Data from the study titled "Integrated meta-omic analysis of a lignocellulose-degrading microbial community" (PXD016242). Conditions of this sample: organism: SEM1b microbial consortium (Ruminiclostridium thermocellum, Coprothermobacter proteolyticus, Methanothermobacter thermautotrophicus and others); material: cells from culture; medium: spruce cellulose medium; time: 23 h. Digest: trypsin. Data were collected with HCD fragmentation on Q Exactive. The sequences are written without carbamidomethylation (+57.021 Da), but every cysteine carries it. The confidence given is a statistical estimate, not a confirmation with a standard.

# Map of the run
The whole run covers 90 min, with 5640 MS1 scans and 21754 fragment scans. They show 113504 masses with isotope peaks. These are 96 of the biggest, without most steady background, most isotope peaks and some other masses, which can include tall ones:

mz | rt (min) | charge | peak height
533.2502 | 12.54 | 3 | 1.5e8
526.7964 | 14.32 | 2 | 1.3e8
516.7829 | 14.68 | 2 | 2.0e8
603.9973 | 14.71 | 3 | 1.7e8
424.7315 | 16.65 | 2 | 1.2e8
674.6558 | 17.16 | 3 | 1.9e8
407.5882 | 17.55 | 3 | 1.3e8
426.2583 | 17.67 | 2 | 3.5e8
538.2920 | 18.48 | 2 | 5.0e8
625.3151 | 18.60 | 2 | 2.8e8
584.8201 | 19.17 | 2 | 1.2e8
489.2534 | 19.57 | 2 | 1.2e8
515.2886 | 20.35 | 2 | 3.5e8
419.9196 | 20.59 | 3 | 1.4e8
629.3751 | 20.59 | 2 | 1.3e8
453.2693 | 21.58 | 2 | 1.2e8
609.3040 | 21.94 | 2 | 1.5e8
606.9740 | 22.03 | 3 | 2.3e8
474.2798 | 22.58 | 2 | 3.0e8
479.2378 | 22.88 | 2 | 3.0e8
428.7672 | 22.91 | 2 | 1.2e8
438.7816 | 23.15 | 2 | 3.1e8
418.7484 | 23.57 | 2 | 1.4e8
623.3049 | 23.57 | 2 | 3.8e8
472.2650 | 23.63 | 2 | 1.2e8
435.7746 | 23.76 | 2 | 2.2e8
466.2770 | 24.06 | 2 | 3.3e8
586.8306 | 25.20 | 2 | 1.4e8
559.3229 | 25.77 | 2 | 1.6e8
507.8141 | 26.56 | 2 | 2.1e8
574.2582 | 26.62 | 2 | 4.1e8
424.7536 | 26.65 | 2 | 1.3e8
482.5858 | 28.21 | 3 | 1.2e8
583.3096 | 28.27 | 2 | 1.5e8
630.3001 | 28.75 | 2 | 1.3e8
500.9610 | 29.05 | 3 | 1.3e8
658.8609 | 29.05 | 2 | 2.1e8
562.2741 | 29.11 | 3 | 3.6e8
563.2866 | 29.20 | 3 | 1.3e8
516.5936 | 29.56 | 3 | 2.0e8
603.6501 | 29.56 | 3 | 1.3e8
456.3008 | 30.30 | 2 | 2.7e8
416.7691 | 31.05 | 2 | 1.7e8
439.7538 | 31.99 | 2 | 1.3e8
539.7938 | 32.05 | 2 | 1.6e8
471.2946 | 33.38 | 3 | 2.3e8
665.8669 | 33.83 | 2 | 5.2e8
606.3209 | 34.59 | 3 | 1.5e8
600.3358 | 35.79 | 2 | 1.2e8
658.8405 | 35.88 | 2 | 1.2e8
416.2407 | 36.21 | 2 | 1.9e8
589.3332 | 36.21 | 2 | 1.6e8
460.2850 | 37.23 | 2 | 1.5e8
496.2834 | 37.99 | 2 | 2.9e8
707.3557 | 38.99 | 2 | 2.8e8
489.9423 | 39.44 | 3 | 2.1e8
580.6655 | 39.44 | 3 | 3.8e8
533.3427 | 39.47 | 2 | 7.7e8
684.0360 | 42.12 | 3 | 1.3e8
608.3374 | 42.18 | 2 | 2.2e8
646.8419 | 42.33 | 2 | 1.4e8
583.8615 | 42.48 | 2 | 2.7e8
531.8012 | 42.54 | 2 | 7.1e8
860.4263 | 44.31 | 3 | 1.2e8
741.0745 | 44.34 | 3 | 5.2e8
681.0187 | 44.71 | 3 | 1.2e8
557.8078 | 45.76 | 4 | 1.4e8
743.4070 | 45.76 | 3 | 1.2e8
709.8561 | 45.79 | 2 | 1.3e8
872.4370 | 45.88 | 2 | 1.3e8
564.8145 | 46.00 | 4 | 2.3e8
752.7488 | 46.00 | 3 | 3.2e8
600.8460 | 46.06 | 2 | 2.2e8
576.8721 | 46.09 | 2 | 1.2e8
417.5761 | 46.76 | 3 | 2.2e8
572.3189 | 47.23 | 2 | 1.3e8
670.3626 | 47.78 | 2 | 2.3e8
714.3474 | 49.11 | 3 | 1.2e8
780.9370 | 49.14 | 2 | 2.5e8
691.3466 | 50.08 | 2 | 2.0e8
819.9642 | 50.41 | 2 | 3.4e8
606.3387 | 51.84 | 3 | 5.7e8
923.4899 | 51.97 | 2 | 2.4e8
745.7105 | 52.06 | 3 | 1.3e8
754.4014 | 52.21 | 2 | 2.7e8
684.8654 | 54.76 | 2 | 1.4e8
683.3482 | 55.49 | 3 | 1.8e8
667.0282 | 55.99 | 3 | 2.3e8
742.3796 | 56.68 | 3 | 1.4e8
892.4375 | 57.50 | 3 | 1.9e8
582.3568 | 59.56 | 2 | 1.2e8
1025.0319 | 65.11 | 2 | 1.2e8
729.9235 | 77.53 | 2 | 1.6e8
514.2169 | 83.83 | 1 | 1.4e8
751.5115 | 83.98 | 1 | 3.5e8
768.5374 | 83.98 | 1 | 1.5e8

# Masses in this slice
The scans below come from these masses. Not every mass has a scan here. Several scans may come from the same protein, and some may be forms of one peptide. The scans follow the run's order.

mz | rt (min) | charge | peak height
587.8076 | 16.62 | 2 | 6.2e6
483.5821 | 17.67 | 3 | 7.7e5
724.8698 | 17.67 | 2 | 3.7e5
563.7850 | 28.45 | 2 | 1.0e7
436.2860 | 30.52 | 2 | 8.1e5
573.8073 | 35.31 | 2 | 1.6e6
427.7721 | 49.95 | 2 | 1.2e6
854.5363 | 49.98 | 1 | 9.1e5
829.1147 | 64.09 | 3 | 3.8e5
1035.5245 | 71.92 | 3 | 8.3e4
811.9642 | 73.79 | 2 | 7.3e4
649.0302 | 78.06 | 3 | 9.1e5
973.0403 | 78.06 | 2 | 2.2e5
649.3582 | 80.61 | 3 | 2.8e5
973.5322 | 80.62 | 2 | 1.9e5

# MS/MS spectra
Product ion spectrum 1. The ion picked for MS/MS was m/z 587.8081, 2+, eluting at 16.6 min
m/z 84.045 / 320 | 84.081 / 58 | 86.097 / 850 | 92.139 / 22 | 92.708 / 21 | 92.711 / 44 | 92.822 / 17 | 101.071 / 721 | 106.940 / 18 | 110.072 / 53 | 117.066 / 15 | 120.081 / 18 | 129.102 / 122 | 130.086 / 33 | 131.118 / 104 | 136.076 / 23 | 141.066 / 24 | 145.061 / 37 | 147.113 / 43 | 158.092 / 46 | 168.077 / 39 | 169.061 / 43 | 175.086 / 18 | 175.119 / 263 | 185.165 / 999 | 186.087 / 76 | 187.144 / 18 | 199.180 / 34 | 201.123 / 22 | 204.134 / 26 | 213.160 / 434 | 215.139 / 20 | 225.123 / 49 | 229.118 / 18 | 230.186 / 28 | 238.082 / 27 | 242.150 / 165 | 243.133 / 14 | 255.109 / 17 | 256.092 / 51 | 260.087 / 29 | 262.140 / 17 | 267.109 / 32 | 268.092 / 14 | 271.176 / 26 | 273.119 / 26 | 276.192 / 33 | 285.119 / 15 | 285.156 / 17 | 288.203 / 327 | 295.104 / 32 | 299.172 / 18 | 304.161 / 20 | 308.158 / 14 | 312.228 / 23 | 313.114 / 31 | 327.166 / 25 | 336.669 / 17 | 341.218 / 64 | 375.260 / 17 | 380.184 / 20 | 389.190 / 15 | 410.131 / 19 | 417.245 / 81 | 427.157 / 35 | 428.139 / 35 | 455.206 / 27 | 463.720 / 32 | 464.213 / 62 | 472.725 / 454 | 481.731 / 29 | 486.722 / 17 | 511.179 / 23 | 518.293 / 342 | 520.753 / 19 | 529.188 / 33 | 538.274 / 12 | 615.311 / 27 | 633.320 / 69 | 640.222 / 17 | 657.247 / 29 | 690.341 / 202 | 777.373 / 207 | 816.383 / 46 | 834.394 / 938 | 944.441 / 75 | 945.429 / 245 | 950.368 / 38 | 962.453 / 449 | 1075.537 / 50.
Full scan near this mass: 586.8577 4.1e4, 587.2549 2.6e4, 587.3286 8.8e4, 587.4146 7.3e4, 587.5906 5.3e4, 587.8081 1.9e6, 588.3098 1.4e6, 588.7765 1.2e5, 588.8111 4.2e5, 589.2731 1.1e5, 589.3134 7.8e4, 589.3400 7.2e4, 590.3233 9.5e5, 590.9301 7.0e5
What each peak is:
175.119 → y1
288.203 → y2
417.245 → y3
518.293 → y4
633.320 → y5
690.341 → y6
777.373 → y7
389.190 → y7^2+
834.394 → y8
962.453 → y9
481.731 → y9^2+
1075.537 → y10
538.274 → y10^2+
213.160 → b2
341.218 → b3
158.092 → y1-17
271.176 → y2-17
615.311 → y5-18
308.158 → y5-18^2+
336.669 → y6-18^2+
380.184 → y7-18^2+
816.383 → y8-18
944.441 → y9-18
945.429 → y9-17
472.725 → y9-18^2+
185.165 → a2
117.066 → int GS-28
145.061 → int GS
186.087 → int QG
215.139 → int EI-28
225.123 → int EI-18
242.150 → int LQ
243.133 → int EI
255.109 → int QGS-18
260.087 → int SGD
273.119 → int QGS
299.172 → int LQG
84.045 → immonium E-18
86.097 → immonium L/I
101.071 → immonium Q
Proposed sequence: VLQGSGDTEIR - almost certain, 99%
From: Uncharacterized protein (COPRO5265_1216, B5Y9S5, Coprothermobacter proteolyticus)

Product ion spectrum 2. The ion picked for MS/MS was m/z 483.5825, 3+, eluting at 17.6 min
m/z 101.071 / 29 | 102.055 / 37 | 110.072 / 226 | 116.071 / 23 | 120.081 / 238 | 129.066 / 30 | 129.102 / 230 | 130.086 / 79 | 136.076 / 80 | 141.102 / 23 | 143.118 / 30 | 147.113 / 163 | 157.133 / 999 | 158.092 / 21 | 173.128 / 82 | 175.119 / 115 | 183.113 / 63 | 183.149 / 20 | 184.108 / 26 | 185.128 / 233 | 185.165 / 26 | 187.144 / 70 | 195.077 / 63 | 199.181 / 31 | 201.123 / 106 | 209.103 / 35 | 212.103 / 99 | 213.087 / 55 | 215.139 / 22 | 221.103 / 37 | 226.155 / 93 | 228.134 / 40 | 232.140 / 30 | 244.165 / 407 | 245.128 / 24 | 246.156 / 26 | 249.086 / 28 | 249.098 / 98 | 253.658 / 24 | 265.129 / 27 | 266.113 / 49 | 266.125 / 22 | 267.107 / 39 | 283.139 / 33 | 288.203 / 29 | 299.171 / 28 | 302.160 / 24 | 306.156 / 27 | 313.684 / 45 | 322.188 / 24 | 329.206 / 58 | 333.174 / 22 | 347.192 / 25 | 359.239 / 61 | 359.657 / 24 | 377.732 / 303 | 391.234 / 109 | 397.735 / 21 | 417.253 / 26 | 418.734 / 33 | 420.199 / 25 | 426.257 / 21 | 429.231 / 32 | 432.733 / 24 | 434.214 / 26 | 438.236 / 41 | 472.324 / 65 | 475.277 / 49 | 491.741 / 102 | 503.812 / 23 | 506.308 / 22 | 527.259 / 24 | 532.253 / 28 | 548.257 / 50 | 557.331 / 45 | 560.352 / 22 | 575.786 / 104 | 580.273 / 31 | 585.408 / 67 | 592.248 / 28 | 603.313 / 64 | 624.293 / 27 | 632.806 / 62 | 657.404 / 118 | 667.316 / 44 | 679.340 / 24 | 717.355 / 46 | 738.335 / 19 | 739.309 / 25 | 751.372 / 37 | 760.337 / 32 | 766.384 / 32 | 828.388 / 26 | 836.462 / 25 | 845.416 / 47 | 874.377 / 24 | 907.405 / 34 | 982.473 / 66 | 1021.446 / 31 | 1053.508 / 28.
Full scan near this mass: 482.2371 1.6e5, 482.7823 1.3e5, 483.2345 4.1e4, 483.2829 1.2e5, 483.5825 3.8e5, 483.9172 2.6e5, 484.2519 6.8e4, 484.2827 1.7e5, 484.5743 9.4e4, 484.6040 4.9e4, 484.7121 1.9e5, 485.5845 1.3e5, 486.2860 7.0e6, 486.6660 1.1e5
What each peak is:
147.113 → y1
244.165 → y2
391.234 → y3
603.313 → y5
302.160 → y5^2+
717.355 → y6
845.416 → y7
982.473 → y8
491.741 → y8^2+
1053.508 → y9
527.259 → y9^2+
575.786 → y10^2+
632.806 → y11^2+
185.128 → b2
299.171 → b3
129.102 → y1-18
130.086 → y1-17
226.155 → y2-18
828.388 → y7-17
624.293 → y11-17^2+
157.133 → a2
184.108 → int NP-28
209.103 → int AH
212.103 → int NP
213.087 → int PD
228.134 → int IN
245.128 → int FP
266.125 → int HQ
283.139 → int NPA
306.156 → int PAH
420.199 → int NPAH
434.214 → int PAHQ
548.257 → int PAHQN
101.071 → immonium Q
110.072 → immonium H
120.081 → immonium F
Proposed sequence: AINPAHQNPDFPK - almost certain, 99%
From: Stage II sporulation protein E (TEPIRE1_1073, F4LRQ6, Tepidanaerobacter acetatoxydans)

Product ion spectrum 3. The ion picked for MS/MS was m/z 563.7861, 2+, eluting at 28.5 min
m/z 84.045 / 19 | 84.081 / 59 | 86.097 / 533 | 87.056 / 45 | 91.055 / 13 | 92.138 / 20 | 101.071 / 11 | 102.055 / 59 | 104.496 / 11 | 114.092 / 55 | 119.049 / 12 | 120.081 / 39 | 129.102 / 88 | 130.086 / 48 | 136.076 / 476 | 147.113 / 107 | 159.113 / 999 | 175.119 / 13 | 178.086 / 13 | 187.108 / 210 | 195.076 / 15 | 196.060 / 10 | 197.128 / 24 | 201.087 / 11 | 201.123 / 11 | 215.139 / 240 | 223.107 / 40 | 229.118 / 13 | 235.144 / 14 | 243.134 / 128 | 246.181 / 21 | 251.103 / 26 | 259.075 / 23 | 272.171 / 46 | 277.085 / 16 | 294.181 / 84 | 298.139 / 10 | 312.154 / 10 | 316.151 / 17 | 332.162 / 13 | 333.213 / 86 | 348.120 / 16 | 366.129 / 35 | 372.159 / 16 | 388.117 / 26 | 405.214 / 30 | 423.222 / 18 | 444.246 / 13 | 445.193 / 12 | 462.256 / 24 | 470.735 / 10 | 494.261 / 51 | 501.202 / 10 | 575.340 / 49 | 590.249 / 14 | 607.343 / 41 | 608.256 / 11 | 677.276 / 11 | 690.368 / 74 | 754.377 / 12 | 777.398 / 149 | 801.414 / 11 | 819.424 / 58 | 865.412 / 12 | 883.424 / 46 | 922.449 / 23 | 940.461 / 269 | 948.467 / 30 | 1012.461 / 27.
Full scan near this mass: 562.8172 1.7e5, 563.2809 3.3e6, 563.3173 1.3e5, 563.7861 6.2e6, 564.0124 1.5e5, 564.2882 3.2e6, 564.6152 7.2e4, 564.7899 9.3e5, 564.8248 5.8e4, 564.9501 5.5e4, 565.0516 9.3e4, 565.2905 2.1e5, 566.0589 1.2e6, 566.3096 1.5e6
What each peak is:
147.113 → y1
246.181 → y2
333.213 → y3
462.256 → y4
575.340 → y5
690.368 → y6
777.398 → y7
940.461 → y8
470.735 → y8^2+
187.108 → b2
129.102 → y1-18
130.086 → y1-17
444.246 → y4-18
922.449 → y8-18
332.162 → b3-18
159.113 → a2
201.123 → int DL-28
215.139 → int LE-28
223.107 → int YS-28
229.118 → int DL
243.134 → int LE
251.103 → int YS
298.139 → int SDL-18
316.151 → int SDL
348.120 → int YSD-18
366.129 → int YSD
445.193 → int SDLE
84.045 → immonium E-18
84.081 → immonium K-17
86.097 → immonium L/I
102.055 → immonium E
136.076 → immonium Y
Proposed sequence: SVYSDLESVK - almost certain, 99%
From: Uncharacterized protein (COPRO5265_1216, B5Y9S5, Coprothermobacter proteolyticus)

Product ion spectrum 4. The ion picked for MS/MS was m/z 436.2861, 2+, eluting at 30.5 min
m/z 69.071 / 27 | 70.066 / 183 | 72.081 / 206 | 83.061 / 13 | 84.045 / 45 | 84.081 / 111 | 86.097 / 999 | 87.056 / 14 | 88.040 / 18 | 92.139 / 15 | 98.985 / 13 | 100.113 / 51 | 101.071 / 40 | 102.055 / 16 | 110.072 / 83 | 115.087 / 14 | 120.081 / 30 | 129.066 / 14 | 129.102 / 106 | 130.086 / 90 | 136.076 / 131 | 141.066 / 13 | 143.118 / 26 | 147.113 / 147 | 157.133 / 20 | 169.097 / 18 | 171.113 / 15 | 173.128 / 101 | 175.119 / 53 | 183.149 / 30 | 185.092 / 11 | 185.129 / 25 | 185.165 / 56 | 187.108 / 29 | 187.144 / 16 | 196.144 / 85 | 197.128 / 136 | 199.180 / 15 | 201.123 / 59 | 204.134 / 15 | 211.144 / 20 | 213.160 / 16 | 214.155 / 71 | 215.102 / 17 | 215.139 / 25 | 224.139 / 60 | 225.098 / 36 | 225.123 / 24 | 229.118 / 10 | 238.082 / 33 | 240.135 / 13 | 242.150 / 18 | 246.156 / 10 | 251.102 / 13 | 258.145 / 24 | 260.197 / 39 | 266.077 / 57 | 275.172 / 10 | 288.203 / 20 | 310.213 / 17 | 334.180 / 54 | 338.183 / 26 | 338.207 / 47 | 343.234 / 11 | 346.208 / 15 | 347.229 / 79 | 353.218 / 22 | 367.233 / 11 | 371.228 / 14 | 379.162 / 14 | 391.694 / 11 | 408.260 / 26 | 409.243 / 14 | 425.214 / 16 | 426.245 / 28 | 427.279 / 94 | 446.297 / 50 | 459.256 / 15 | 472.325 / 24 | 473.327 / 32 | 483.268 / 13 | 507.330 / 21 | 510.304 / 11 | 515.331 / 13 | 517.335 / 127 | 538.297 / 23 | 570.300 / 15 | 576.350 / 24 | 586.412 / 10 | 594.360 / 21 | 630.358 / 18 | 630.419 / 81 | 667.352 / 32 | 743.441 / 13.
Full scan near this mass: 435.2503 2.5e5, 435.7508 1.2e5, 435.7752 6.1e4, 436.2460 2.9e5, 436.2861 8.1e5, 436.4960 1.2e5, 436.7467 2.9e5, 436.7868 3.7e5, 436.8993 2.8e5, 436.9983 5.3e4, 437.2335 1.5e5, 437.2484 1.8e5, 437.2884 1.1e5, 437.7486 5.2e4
What each peak is:
147.113 → y1
260.197 → y2
347.229 → y3
446.297 → y4
517.335 → y5
630.419 → y6
242.150 → b2
129.102 → y1-18
130.086 → y1-17
215.139 → y4-17^2+
224.139 → b2-18
225.123 → b2-17
338.207 → b3-17
408.260 → b4-18
409.243 → b4-17
507.330 → b5-18
594.360 → b6-18
101.071 → a1
214.155 → a2
427.279 → precursor-18^2+
143.118 → int AV-28
157.133 → int IA-28
169.097 → int VS-18
171.113 → int AV
173.128 → int SI-28
185.129 → int IA
187.108 → int VS
201.123 → int SI
240.135 → int AVS-18
258.145 → int AVS
371.228 → int IAVS
72.081 → immonium V
84.045 → immonium Q-17
84.081 → immonium K-17
86.097 → immonium L/I
Proposed sequence: QLIAVSIK - almost certain, 99%
From: Uncharacterized protein (COPRO5265_1216, B5Y9S5, Coprothermobacter proteolyticus)

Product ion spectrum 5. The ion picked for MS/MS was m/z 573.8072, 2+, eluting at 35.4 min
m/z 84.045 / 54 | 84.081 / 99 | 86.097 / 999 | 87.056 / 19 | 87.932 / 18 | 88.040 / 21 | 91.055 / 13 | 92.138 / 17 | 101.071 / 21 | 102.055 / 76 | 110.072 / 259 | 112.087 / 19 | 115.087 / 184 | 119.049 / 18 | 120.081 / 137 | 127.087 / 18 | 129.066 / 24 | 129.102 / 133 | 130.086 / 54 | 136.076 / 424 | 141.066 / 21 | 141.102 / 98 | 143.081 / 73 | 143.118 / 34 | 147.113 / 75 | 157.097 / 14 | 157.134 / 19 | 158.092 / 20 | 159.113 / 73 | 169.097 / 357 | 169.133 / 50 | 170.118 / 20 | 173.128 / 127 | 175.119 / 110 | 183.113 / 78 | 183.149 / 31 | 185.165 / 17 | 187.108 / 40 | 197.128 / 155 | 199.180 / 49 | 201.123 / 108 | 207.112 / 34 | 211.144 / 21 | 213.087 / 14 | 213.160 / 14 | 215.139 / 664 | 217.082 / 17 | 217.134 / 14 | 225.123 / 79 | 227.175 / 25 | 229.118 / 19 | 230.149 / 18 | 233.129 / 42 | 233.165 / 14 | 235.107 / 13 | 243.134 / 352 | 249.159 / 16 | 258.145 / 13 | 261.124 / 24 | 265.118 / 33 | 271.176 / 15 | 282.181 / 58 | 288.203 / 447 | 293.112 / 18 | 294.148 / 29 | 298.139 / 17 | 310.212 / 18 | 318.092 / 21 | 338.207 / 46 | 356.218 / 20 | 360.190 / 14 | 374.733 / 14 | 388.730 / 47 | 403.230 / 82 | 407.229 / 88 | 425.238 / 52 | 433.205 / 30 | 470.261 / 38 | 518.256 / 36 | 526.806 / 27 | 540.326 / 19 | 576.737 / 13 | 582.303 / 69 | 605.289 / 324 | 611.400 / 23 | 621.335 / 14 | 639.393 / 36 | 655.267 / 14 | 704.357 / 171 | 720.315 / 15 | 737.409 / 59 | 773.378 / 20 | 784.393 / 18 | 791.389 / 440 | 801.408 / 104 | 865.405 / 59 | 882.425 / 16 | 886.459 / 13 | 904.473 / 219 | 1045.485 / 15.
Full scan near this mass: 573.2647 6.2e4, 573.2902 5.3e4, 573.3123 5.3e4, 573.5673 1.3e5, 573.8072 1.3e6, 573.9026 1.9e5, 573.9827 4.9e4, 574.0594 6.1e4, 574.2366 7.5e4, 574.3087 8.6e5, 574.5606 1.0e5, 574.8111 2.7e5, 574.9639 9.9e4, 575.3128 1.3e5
What each peak is:
175.119 → y1
288.203 → y2
403.230 → y3
518.256 → y4
605.289 → y5
704.357 → y6
791.389 → y7
904.473 → y8
243.134 → b2
356.218 → b3
158.092 → y1-17
271.176 → y2-17
773.378 → y7-18
886.459 → y8-18
225.123 → b2-18
338.207 → b3-18
425.238 → b4-18
102.055 → a1
215.139 → a2
159.113 → int SV-28
169.097 → int SV-18
173.128 → int LS-28
183.113 → int LS-18
187.108 → int SV
199.180 → int LL-28
201.123 → int LS
227.175 → int LL
229.118 → int DL
318.092 → int SDD
84.045 → immonium E-18
86.097 → immonium L/I
88.040 → immonium D
112.087 → immonium R-17
Proposed sequence: ELLSVSDDLR - almost certain, 99%
From: Uncharacterized protein (COPRO5265_1216, B5Y9S5, Coprothermobacter proteolyticus)

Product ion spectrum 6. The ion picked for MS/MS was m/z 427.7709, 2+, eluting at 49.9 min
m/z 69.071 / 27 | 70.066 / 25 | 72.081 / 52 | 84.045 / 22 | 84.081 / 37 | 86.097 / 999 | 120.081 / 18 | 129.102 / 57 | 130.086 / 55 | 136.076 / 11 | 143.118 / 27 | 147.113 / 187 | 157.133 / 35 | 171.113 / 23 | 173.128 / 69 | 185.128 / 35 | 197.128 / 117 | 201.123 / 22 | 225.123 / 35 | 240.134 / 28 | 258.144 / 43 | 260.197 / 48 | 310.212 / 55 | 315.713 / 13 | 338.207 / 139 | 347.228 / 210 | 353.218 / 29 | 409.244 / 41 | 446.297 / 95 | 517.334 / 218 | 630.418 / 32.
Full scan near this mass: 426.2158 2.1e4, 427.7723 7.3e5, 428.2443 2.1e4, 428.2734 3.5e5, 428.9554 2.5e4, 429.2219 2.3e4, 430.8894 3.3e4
Relative to scan 4, the neutral mass is about 17.03 Da lighter. Shared peaks include scan 4's y1, y2, y3, y4, y5 and y6. Moved by the same mass: scan 4's b2 to 225.123.
What each peak is:
147.113 → y1
260.197 → y2
347.228 → y3
446.297 → y4
517.334 → y5
630.418 → y6
315.713 → y6^2+
225.123 → b2
338.207 → b3
409.244 → b4
129.102 → y1-18
130.086 → y1-17
84.045 → a1
197.128 → a2
310.212 → a3
143.118 → int AV-28
157.133 → int IA-28
171.113 → int AV
173.128 → int SI-28
185.128 → int IA
201.123 → int SI
240.134 → int AVS-18
258.144 → int AVS
72.081 → immonium V
84.081 → immonium K-17
86.097 → immonium L/I
Proposed sequence: (-17.03)-QLIAVSIK - almost certain, 99%
From: Uncharacterized protein (COPRO5265_1216, B5Y9S5, Coprothermobacter proteolyticus)

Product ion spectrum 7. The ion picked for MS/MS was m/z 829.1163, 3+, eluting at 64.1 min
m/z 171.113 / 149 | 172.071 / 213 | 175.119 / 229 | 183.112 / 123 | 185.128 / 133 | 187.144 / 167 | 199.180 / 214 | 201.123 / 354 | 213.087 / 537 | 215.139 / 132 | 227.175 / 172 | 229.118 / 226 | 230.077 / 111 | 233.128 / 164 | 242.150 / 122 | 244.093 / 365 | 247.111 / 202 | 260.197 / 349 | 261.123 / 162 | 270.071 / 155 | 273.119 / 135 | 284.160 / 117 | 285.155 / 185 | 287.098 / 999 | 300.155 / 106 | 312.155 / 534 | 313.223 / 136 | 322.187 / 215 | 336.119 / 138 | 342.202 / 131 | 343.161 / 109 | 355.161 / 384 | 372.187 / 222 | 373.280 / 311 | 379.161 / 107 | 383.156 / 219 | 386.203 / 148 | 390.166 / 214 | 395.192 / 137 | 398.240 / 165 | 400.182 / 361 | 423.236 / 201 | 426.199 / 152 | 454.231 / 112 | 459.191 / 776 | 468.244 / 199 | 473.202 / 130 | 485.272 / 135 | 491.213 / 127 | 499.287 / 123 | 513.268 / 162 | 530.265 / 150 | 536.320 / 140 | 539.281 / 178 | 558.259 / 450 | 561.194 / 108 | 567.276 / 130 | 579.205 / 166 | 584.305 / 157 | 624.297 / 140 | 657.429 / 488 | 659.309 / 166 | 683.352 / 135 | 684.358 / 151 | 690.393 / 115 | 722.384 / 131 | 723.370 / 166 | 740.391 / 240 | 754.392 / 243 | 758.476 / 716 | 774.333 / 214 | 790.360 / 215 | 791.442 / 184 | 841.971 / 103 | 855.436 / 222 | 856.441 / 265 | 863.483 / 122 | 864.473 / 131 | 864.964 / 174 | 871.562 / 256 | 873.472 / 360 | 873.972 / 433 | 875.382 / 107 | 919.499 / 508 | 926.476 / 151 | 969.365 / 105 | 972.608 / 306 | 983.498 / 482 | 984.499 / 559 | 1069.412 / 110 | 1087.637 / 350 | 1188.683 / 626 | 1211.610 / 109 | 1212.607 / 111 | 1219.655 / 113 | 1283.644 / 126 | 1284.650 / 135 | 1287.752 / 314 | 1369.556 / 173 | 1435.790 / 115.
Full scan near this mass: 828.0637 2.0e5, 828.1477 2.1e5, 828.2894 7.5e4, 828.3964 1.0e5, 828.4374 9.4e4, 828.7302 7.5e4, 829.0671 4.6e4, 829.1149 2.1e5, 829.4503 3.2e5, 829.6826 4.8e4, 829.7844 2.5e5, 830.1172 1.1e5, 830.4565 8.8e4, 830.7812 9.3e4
What each peak is: no assignments
Proposed sequence: no reliable match

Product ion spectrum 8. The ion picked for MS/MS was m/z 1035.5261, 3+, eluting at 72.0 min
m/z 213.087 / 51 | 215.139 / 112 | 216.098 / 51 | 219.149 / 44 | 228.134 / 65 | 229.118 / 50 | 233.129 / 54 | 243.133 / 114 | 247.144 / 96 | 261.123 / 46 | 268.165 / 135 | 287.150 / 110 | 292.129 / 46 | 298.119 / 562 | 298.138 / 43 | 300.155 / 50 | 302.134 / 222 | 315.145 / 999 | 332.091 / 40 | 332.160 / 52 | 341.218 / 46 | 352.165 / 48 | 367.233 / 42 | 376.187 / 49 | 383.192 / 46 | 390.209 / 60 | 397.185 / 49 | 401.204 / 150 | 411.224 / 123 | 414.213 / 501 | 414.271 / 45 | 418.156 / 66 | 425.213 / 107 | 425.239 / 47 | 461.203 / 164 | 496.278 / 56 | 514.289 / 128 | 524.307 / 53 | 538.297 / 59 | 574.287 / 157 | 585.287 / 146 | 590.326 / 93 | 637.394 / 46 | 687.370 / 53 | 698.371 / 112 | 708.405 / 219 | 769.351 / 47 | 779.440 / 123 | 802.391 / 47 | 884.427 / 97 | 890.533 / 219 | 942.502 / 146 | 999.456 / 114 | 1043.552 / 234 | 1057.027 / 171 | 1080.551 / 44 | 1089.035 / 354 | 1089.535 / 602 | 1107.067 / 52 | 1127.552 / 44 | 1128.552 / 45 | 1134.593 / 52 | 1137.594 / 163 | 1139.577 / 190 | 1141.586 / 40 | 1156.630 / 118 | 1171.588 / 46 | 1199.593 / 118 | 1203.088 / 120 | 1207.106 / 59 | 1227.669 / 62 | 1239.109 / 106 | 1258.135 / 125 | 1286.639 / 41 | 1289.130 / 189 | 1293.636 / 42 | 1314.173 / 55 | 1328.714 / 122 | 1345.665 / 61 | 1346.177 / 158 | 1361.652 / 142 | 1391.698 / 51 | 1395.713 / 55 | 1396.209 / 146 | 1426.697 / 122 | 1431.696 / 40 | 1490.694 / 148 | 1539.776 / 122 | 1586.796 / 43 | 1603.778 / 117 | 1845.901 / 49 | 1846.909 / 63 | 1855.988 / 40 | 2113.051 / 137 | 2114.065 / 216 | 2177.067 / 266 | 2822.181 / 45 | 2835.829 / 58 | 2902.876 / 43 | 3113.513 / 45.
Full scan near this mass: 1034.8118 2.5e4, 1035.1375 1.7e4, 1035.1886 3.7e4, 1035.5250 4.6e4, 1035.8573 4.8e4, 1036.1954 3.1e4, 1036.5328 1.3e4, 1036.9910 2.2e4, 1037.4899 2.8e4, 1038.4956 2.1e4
What each peak is:
390.209 → y4
590.326 → y6
884.427 → y8
999.456 → y9
1127.552 → y10
1361.652 → y12
1490.694 → y13
1603.778 → y14
802.391 → y14^2+
1845.901 → y16
2177.067 → y19
1089.035 → y19^2+
1203.088 → y21^2+
1289.130 → y23^2+
1345.665 → y24^2+
315.145 → b2
414.213 → b3
1134.593 → y11-64
1426.697 → y13-64
1539.776 → y14-64
2113.051 → y19-64
1057.027 → y19-64^2+
298.119 → b2-17
397.185 → b3-17
287.150 → a2
216.098 → int TGG
300.155 → int AEV
302.134 → int TAE
332.160 → int PYA
341.218 → int QVI
401.204 → int TAEV
461.203 → int PYAE
574.287 → int PYAEI
687.370 → int PYAEII
1089.535 → y19^2+ 13C
1128.552 → y10 13C
1346.177 → y24^2+ 13C
1846.909 → y16 13C
2114.065 → y19-64 13C
Proposed sequence: WQVITAEVPYAEIIEYAKDFM(+15.99)SITGGR as its M+1 isotope - almost certain, 99%
From: Elongation factor G (fusA2, B5Y9M7, Coprothermobacter proteolyticus)

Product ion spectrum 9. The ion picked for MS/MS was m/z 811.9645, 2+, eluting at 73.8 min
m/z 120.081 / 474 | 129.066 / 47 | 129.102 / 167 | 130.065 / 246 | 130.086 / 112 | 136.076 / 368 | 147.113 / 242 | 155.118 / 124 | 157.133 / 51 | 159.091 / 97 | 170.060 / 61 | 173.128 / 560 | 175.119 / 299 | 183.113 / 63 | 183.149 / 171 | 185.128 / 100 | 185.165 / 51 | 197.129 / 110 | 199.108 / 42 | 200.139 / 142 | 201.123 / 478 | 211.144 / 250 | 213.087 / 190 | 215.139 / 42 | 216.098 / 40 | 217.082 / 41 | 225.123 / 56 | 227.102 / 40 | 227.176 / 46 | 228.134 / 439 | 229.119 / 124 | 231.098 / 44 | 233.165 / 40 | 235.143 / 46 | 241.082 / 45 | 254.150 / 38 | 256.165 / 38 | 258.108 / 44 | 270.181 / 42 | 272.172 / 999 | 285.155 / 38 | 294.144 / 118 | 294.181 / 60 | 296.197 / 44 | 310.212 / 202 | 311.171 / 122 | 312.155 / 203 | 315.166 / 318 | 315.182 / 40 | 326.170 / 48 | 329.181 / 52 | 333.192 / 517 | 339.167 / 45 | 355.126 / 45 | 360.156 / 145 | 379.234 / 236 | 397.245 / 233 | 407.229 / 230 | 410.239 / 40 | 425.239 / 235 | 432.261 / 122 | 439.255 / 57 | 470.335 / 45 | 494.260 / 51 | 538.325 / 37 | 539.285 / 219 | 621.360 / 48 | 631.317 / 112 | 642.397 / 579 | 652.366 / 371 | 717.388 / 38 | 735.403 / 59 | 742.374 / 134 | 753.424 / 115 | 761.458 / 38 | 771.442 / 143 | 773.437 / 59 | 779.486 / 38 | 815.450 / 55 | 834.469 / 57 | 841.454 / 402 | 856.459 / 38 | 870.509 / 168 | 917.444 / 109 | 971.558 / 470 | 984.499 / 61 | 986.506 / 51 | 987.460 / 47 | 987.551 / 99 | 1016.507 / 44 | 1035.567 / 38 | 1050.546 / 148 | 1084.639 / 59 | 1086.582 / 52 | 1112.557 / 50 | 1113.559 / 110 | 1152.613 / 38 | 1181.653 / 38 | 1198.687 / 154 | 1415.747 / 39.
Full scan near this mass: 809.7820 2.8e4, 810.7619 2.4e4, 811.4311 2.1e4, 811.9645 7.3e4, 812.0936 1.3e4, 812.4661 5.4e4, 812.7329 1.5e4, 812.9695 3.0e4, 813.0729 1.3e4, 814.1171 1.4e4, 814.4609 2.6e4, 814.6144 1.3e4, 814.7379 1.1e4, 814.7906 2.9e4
What each peak is:
147.113 → y1
333.192 → y2
432.261 → y3
642.397 → y5
771.442 → y6
870.509 → y7
971.558 → y8
1084.639 → y9
1198.687 → y10
225.123 → b2
312.155 → b3
425.239 → b4
539.285 → b5
652.366 → b6
129.102 → y1-18
130.086 → y1-17
315.182 → y2-18
1181.653 → y10-17
294.144 → b3-18
407.229 → b4-18
735.403 → b7-18
834.469 → b8-18
197.129 → a2
397.245 → a4
310.212 → int PLV
311.171 → int NLT-18
315.166 → int SIN
326.170 → int VEP
329.181 → int NLT
439.255 → int VEPL
159.091 → immonium W
Proposed sequence: (-17.03)-QISINLTVEPLVWK - almost certain, 99%
From: Elongation factor G (fusA2, B5Y9M7, Coprothermobacter proteolyticus)

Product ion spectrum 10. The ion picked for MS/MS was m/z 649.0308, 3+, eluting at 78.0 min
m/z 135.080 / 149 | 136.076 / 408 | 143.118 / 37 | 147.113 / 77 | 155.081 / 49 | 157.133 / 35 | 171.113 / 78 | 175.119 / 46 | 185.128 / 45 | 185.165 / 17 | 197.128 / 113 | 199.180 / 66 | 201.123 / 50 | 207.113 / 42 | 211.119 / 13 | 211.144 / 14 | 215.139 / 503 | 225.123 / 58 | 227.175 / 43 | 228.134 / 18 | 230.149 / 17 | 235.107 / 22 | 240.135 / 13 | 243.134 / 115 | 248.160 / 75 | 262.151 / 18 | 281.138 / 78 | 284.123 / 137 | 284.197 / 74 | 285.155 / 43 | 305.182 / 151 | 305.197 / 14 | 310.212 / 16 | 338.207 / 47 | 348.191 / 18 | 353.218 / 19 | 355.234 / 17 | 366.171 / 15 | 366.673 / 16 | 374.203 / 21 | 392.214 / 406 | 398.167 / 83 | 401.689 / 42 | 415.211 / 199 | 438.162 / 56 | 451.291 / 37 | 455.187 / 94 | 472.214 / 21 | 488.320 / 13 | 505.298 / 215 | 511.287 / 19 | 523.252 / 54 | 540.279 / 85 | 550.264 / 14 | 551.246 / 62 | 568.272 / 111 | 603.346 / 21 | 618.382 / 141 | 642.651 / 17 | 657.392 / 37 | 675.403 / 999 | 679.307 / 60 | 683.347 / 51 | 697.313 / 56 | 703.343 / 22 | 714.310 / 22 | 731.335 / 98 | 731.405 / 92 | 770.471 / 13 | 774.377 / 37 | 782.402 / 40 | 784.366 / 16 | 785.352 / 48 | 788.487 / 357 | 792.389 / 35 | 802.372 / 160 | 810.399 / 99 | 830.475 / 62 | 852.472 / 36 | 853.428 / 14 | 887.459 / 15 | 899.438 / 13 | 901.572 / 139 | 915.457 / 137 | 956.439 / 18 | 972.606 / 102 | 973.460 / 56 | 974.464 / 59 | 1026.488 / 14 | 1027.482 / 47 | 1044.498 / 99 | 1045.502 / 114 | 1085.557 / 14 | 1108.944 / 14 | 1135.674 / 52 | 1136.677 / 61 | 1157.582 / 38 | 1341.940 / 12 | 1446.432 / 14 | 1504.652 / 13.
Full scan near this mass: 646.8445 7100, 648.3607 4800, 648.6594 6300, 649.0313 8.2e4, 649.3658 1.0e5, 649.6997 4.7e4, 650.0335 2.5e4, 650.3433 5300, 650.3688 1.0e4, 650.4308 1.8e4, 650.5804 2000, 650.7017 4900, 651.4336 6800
What each peak is:
147.113 → y1
248.160 → y2
305.182 → y3
392.214 → y4
505.298 → y5
618.382 → y6
675.403 → y7
338.207 → y7^2+
788.487 → y8
901.572 → y9
451.291 → y9^2+
972.606 → y10
1135.674 → y11
243.134 → b2
697.313 → b7
810.399 → b8
973.460 → b9
1044.498 → b10
1157.582 → b11
230.149 → y2-18
374.203 → y4-18
657.392 → y7-18
770.471 → y8-18
225.123 → b2-18
679.307 → b7-18
792.389 → b8-18
956.439 → b9-17
1026.488 → b10-18
1027.482 → b10-17
215.139 → a2
782.402 → a8
143.118 → int GL-28
155.081 → int PG
157.133 → int AL-28
171.113 → int GL
185.128 → int AL
199.180 → int LL-28
201.123 → int LS
207.113 → int YA-28
211.144 → int LP
227.175 → int LL
235.107 → int YA
284.123 → int PGE
284.197 → int LLG
285.155 → int NGL
348.191 → int LYA
355.234 → int ALLG
398.167 → int PGEN
455.187 → int PGENG
568.272 → int PGENGL
136.076 → immonium Y
974.464 → b9 13C
1045.502 → b10 13C
1136.677 → y11 13C
Proposed sequence: ELPGENGLYALLGILSGTK - almost certain, 99%
From: Uncharacterized protein (COPRO5265_1216, B5Y9S5, Coprothermobacter proteolyticus)

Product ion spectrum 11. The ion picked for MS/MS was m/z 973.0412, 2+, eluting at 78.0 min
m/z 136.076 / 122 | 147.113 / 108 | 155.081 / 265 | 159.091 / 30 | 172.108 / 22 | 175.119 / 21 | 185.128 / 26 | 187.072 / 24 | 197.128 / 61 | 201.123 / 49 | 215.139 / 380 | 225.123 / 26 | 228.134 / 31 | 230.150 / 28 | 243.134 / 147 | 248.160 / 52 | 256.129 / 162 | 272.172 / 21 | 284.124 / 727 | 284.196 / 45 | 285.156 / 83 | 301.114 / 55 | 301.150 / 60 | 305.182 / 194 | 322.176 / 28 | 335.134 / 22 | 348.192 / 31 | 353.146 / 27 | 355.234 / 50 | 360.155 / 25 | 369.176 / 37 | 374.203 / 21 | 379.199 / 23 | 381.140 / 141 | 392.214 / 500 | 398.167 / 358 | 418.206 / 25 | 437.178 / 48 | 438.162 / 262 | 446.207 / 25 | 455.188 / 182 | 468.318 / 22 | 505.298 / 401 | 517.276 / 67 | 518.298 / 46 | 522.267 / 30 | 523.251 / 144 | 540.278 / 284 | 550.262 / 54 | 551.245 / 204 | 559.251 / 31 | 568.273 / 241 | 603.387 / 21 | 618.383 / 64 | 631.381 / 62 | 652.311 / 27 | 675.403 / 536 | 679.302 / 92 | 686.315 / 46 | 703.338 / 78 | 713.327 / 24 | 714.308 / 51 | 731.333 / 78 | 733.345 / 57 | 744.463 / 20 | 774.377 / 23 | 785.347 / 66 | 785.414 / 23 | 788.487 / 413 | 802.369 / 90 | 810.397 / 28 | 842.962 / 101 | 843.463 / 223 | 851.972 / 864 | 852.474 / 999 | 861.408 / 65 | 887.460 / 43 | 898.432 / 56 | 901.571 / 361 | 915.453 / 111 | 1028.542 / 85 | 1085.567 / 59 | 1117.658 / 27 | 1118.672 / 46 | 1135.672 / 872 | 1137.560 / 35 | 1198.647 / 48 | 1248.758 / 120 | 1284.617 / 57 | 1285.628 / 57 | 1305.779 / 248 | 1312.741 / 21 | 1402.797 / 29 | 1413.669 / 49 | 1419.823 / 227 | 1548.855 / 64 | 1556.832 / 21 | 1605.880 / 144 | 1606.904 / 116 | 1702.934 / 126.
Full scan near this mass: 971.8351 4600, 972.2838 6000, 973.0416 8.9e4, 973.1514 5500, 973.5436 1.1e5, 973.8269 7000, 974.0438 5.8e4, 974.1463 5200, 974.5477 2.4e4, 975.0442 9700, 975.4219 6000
Same neutral mass as scan 10, at another charge and at about the same time. Shared peaks include scan 10's y3, y4, y5, y6, y7, y8, y9 and y11.
What each peak is:
147.113 → y1
248.160 → y2
305.182 → y3
392.214 → y4
505.298 → y5
618.383 → y6
675.403 → y7
788.487 → y8
901.571 → y9
1135.672 → y11
1248.758 → y12
1305.779 → y13
1419.823 → y14
1548.855 → y15
1605.880 → y16
1702.934 → y17
851.972 → y17^2+
243.134 → b2
810.397 → b8
230.150 → y2-18
374.203 → y4-18
1117.658 → y11-18
1402.797 → y14-17
842.962 → y17-18^2+
843.463 → y17-17^2+
225.123 → b2-18
322.176 → b3-18
379.199 → b4-18
679.302 → b7-18
215.139 → a2
155.081 → int PG
185.128 → int AL
187.072 → int GE
201.123 → int LS
284.124 → int PGE
284.196 → int LLG
285.156 → int NGL
301.114 → int GEN
348.192 → int LYA
355.234 → int ALLG
398.167 → int PGEN
455.188 → int PGENG
568.273 → int PGENGL
136.076 → immonium Y
852.474 → y17^2+ 13C
Proposed sequence: ELPGENGLYALLGILSGTK - almost certain, 99%
From: Uncharacterized protein (COPRO5265_1216, B5Y9S5, Coprothermobacter proteolyticus)

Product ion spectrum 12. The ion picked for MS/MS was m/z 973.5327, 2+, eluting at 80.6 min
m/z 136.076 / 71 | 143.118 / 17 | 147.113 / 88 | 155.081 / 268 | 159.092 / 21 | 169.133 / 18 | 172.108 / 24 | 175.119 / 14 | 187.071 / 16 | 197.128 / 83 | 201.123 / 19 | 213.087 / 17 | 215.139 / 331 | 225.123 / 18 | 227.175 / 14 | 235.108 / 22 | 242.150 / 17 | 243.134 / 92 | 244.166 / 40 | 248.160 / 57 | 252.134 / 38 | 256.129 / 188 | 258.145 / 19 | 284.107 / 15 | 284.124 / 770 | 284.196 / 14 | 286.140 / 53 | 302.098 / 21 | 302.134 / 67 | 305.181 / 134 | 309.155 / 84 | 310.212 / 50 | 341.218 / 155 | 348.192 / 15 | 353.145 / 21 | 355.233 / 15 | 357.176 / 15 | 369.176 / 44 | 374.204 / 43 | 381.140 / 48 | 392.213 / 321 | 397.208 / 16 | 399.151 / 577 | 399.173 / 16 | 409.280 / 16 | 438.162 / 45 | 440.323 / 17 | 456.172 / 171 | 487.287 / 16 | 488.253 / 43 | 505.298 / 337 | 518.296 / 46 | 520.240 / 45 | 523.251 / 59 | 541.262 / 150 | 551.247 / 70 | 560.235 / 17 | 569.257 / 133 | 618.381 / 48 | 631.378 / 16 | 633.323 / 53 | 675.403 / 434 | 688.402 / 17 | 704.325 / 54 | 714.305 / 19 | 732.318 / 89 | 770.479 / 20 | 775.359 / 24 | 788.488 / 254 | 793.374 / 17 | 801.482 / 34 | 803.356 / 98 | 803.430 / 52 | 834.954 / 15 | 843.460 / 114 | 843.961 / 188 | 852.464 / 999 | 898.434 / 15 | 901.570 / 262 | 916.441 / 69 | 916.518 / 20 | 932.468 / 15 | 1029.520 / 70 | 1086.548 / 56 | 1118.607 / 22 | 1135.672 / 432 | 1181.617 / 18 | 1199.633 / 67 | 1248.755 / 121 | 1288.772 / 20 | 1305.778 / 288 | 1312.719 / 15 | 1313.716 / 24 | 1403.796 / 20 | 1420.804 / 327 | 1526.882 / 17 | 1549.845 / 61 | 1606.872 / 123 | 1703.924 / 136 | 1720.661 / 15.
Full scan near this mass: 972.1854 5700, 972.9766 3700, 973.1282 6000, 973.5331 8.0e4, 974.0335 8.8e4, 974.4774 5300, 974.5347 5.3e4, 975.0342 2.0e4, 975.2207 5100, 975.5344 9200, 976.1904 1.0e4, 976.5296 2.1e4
Against scan 10, the neutral mass is about 0.98 Da heavier. Recurring here: that scan's y3, y4, y5, y6, y7, y8, y9 and y11.
What each peak is:
147.113 → y1
248.160 → y2
305.181 → y3
392.213 → y4
505.298 → y5
618.381 → y6
675.403 → y7
788.488 → y8
901.570 → y9
1135.672 → y11
1248.755 → y12
1305.778 → y13
1420.804 → y14
1549.845 → y15
1606.872 → y16
1703.924 → y17
852.464 → y17^2+
243.134 → b2
397.208 → b4
374.204 → y4-18
487.287 → y5-18
770.479 → y8-18
843.460 → y17-18^2+
225.123 → b2-18
793.374 → b8-18
215.139 → a2
155.081 → int PG
187.071 → int GE
201.123 → int LS
227.175 → int LL
235.108 → int YA
258.145 → int LSG
284.124 → int PGE
284.196 → int LLG
286.140 → int N(+0.98)GL
302.098 → int GEN(+0.98)
348.192 → int LYA
355.233 → int ALLG
399.151 → int PGEN(+0.98)
456.172 → int PGEN(+0.98)G
569.257 → int PGEN(+0.98)GL
136.076 → immonium Y
843.961 → y17-18^2+ 13C
Proposed sequence: ELPGEN(+0.98)GLYALLGILSGTK - almost certain, 99%
From: Uncharacterized protein (COPRO5265_1216, B5Y9S5, Coprothermobacter proteolyticus)

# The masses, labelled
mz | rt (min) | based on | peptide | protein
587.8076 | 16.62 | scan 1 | VLQGSGDTEIR | Uncharacterized protein (B5Y9S5)
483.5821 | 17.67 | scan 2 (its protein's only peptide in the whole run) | AINPAHQNPDFPK | Stage II sporulation protein E (F4LRQ6) (rests on one peptide)
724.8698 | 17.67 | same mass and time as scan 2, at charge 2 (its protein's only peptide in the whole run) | AINPAHQNPDFPK | Stage II sporulation protein E (F4LRQ6) (rests on one peptide)
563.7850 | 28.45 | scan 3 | SVYSDLESVK | Uncharacterized protein (B5Y9S5)
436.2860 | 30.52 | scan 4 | QLIAVSIK | Uncharacterized protein (B5Y9S5)
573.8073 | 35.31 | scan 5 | ELLSVSDDLR | Uncharacterized protein (B5Y9S5)
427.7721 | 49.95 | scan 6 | (-17.03)-QLIAVSIK | Uncharacterized protein (B5Y9S5)
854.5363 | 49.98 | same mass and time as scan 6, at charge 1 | (-17.03)-QLIAVSIK | Uncharacterized protein (B5Y9S5)
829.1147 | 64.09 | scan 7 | unknown | -
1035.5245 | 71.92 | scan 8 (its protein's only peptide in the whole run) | WQVITAEVPYAEIIEYAKDFM(+15.99)SITGGR as its M+1 isotope | fusA2 (rests on one peptide)
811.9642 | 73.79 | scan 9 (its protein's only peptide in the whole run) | (-17.03)-QISINLTVEPLVWK | fusA2 (rests on one peptide)
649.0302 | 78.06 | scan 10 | ELPGENGLYALLGILSGTK | Uncharacterized protein (B5Y9S5)
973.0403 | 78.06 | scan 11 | ELPGENGLYALLGILSGTK | Uncharacterized protein (B5Y9S5)
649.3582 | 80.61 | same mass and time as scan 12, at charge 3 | ELPGEN(+0.98)GLYALLGILSGTK | Uncharacterized protein (B5Y9S5)
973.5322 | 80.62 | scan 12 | ELPGEN(+0.98)GLYALLGILSGTK | Uncharacterized protein (B5Y9S5)

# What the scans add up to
- Scans 1, 3, 4, 5, 6, 10, 11 and 12: 5 peptides of Uncharacterized protein (COPRO5265_1216, B5Y9S5, Coprothermobacter proteolyticus). These scans cover residues 226-245, 307-325, 354-361 and 392-402 of its 438 residues.
- Scans 8 and 9: 2 peptides of Elongation factor G (fusA2, B5Y9M7, Coprothermobacter proteolyticus). These scans cover residues 57-70 and 601-627 of its 662 residues.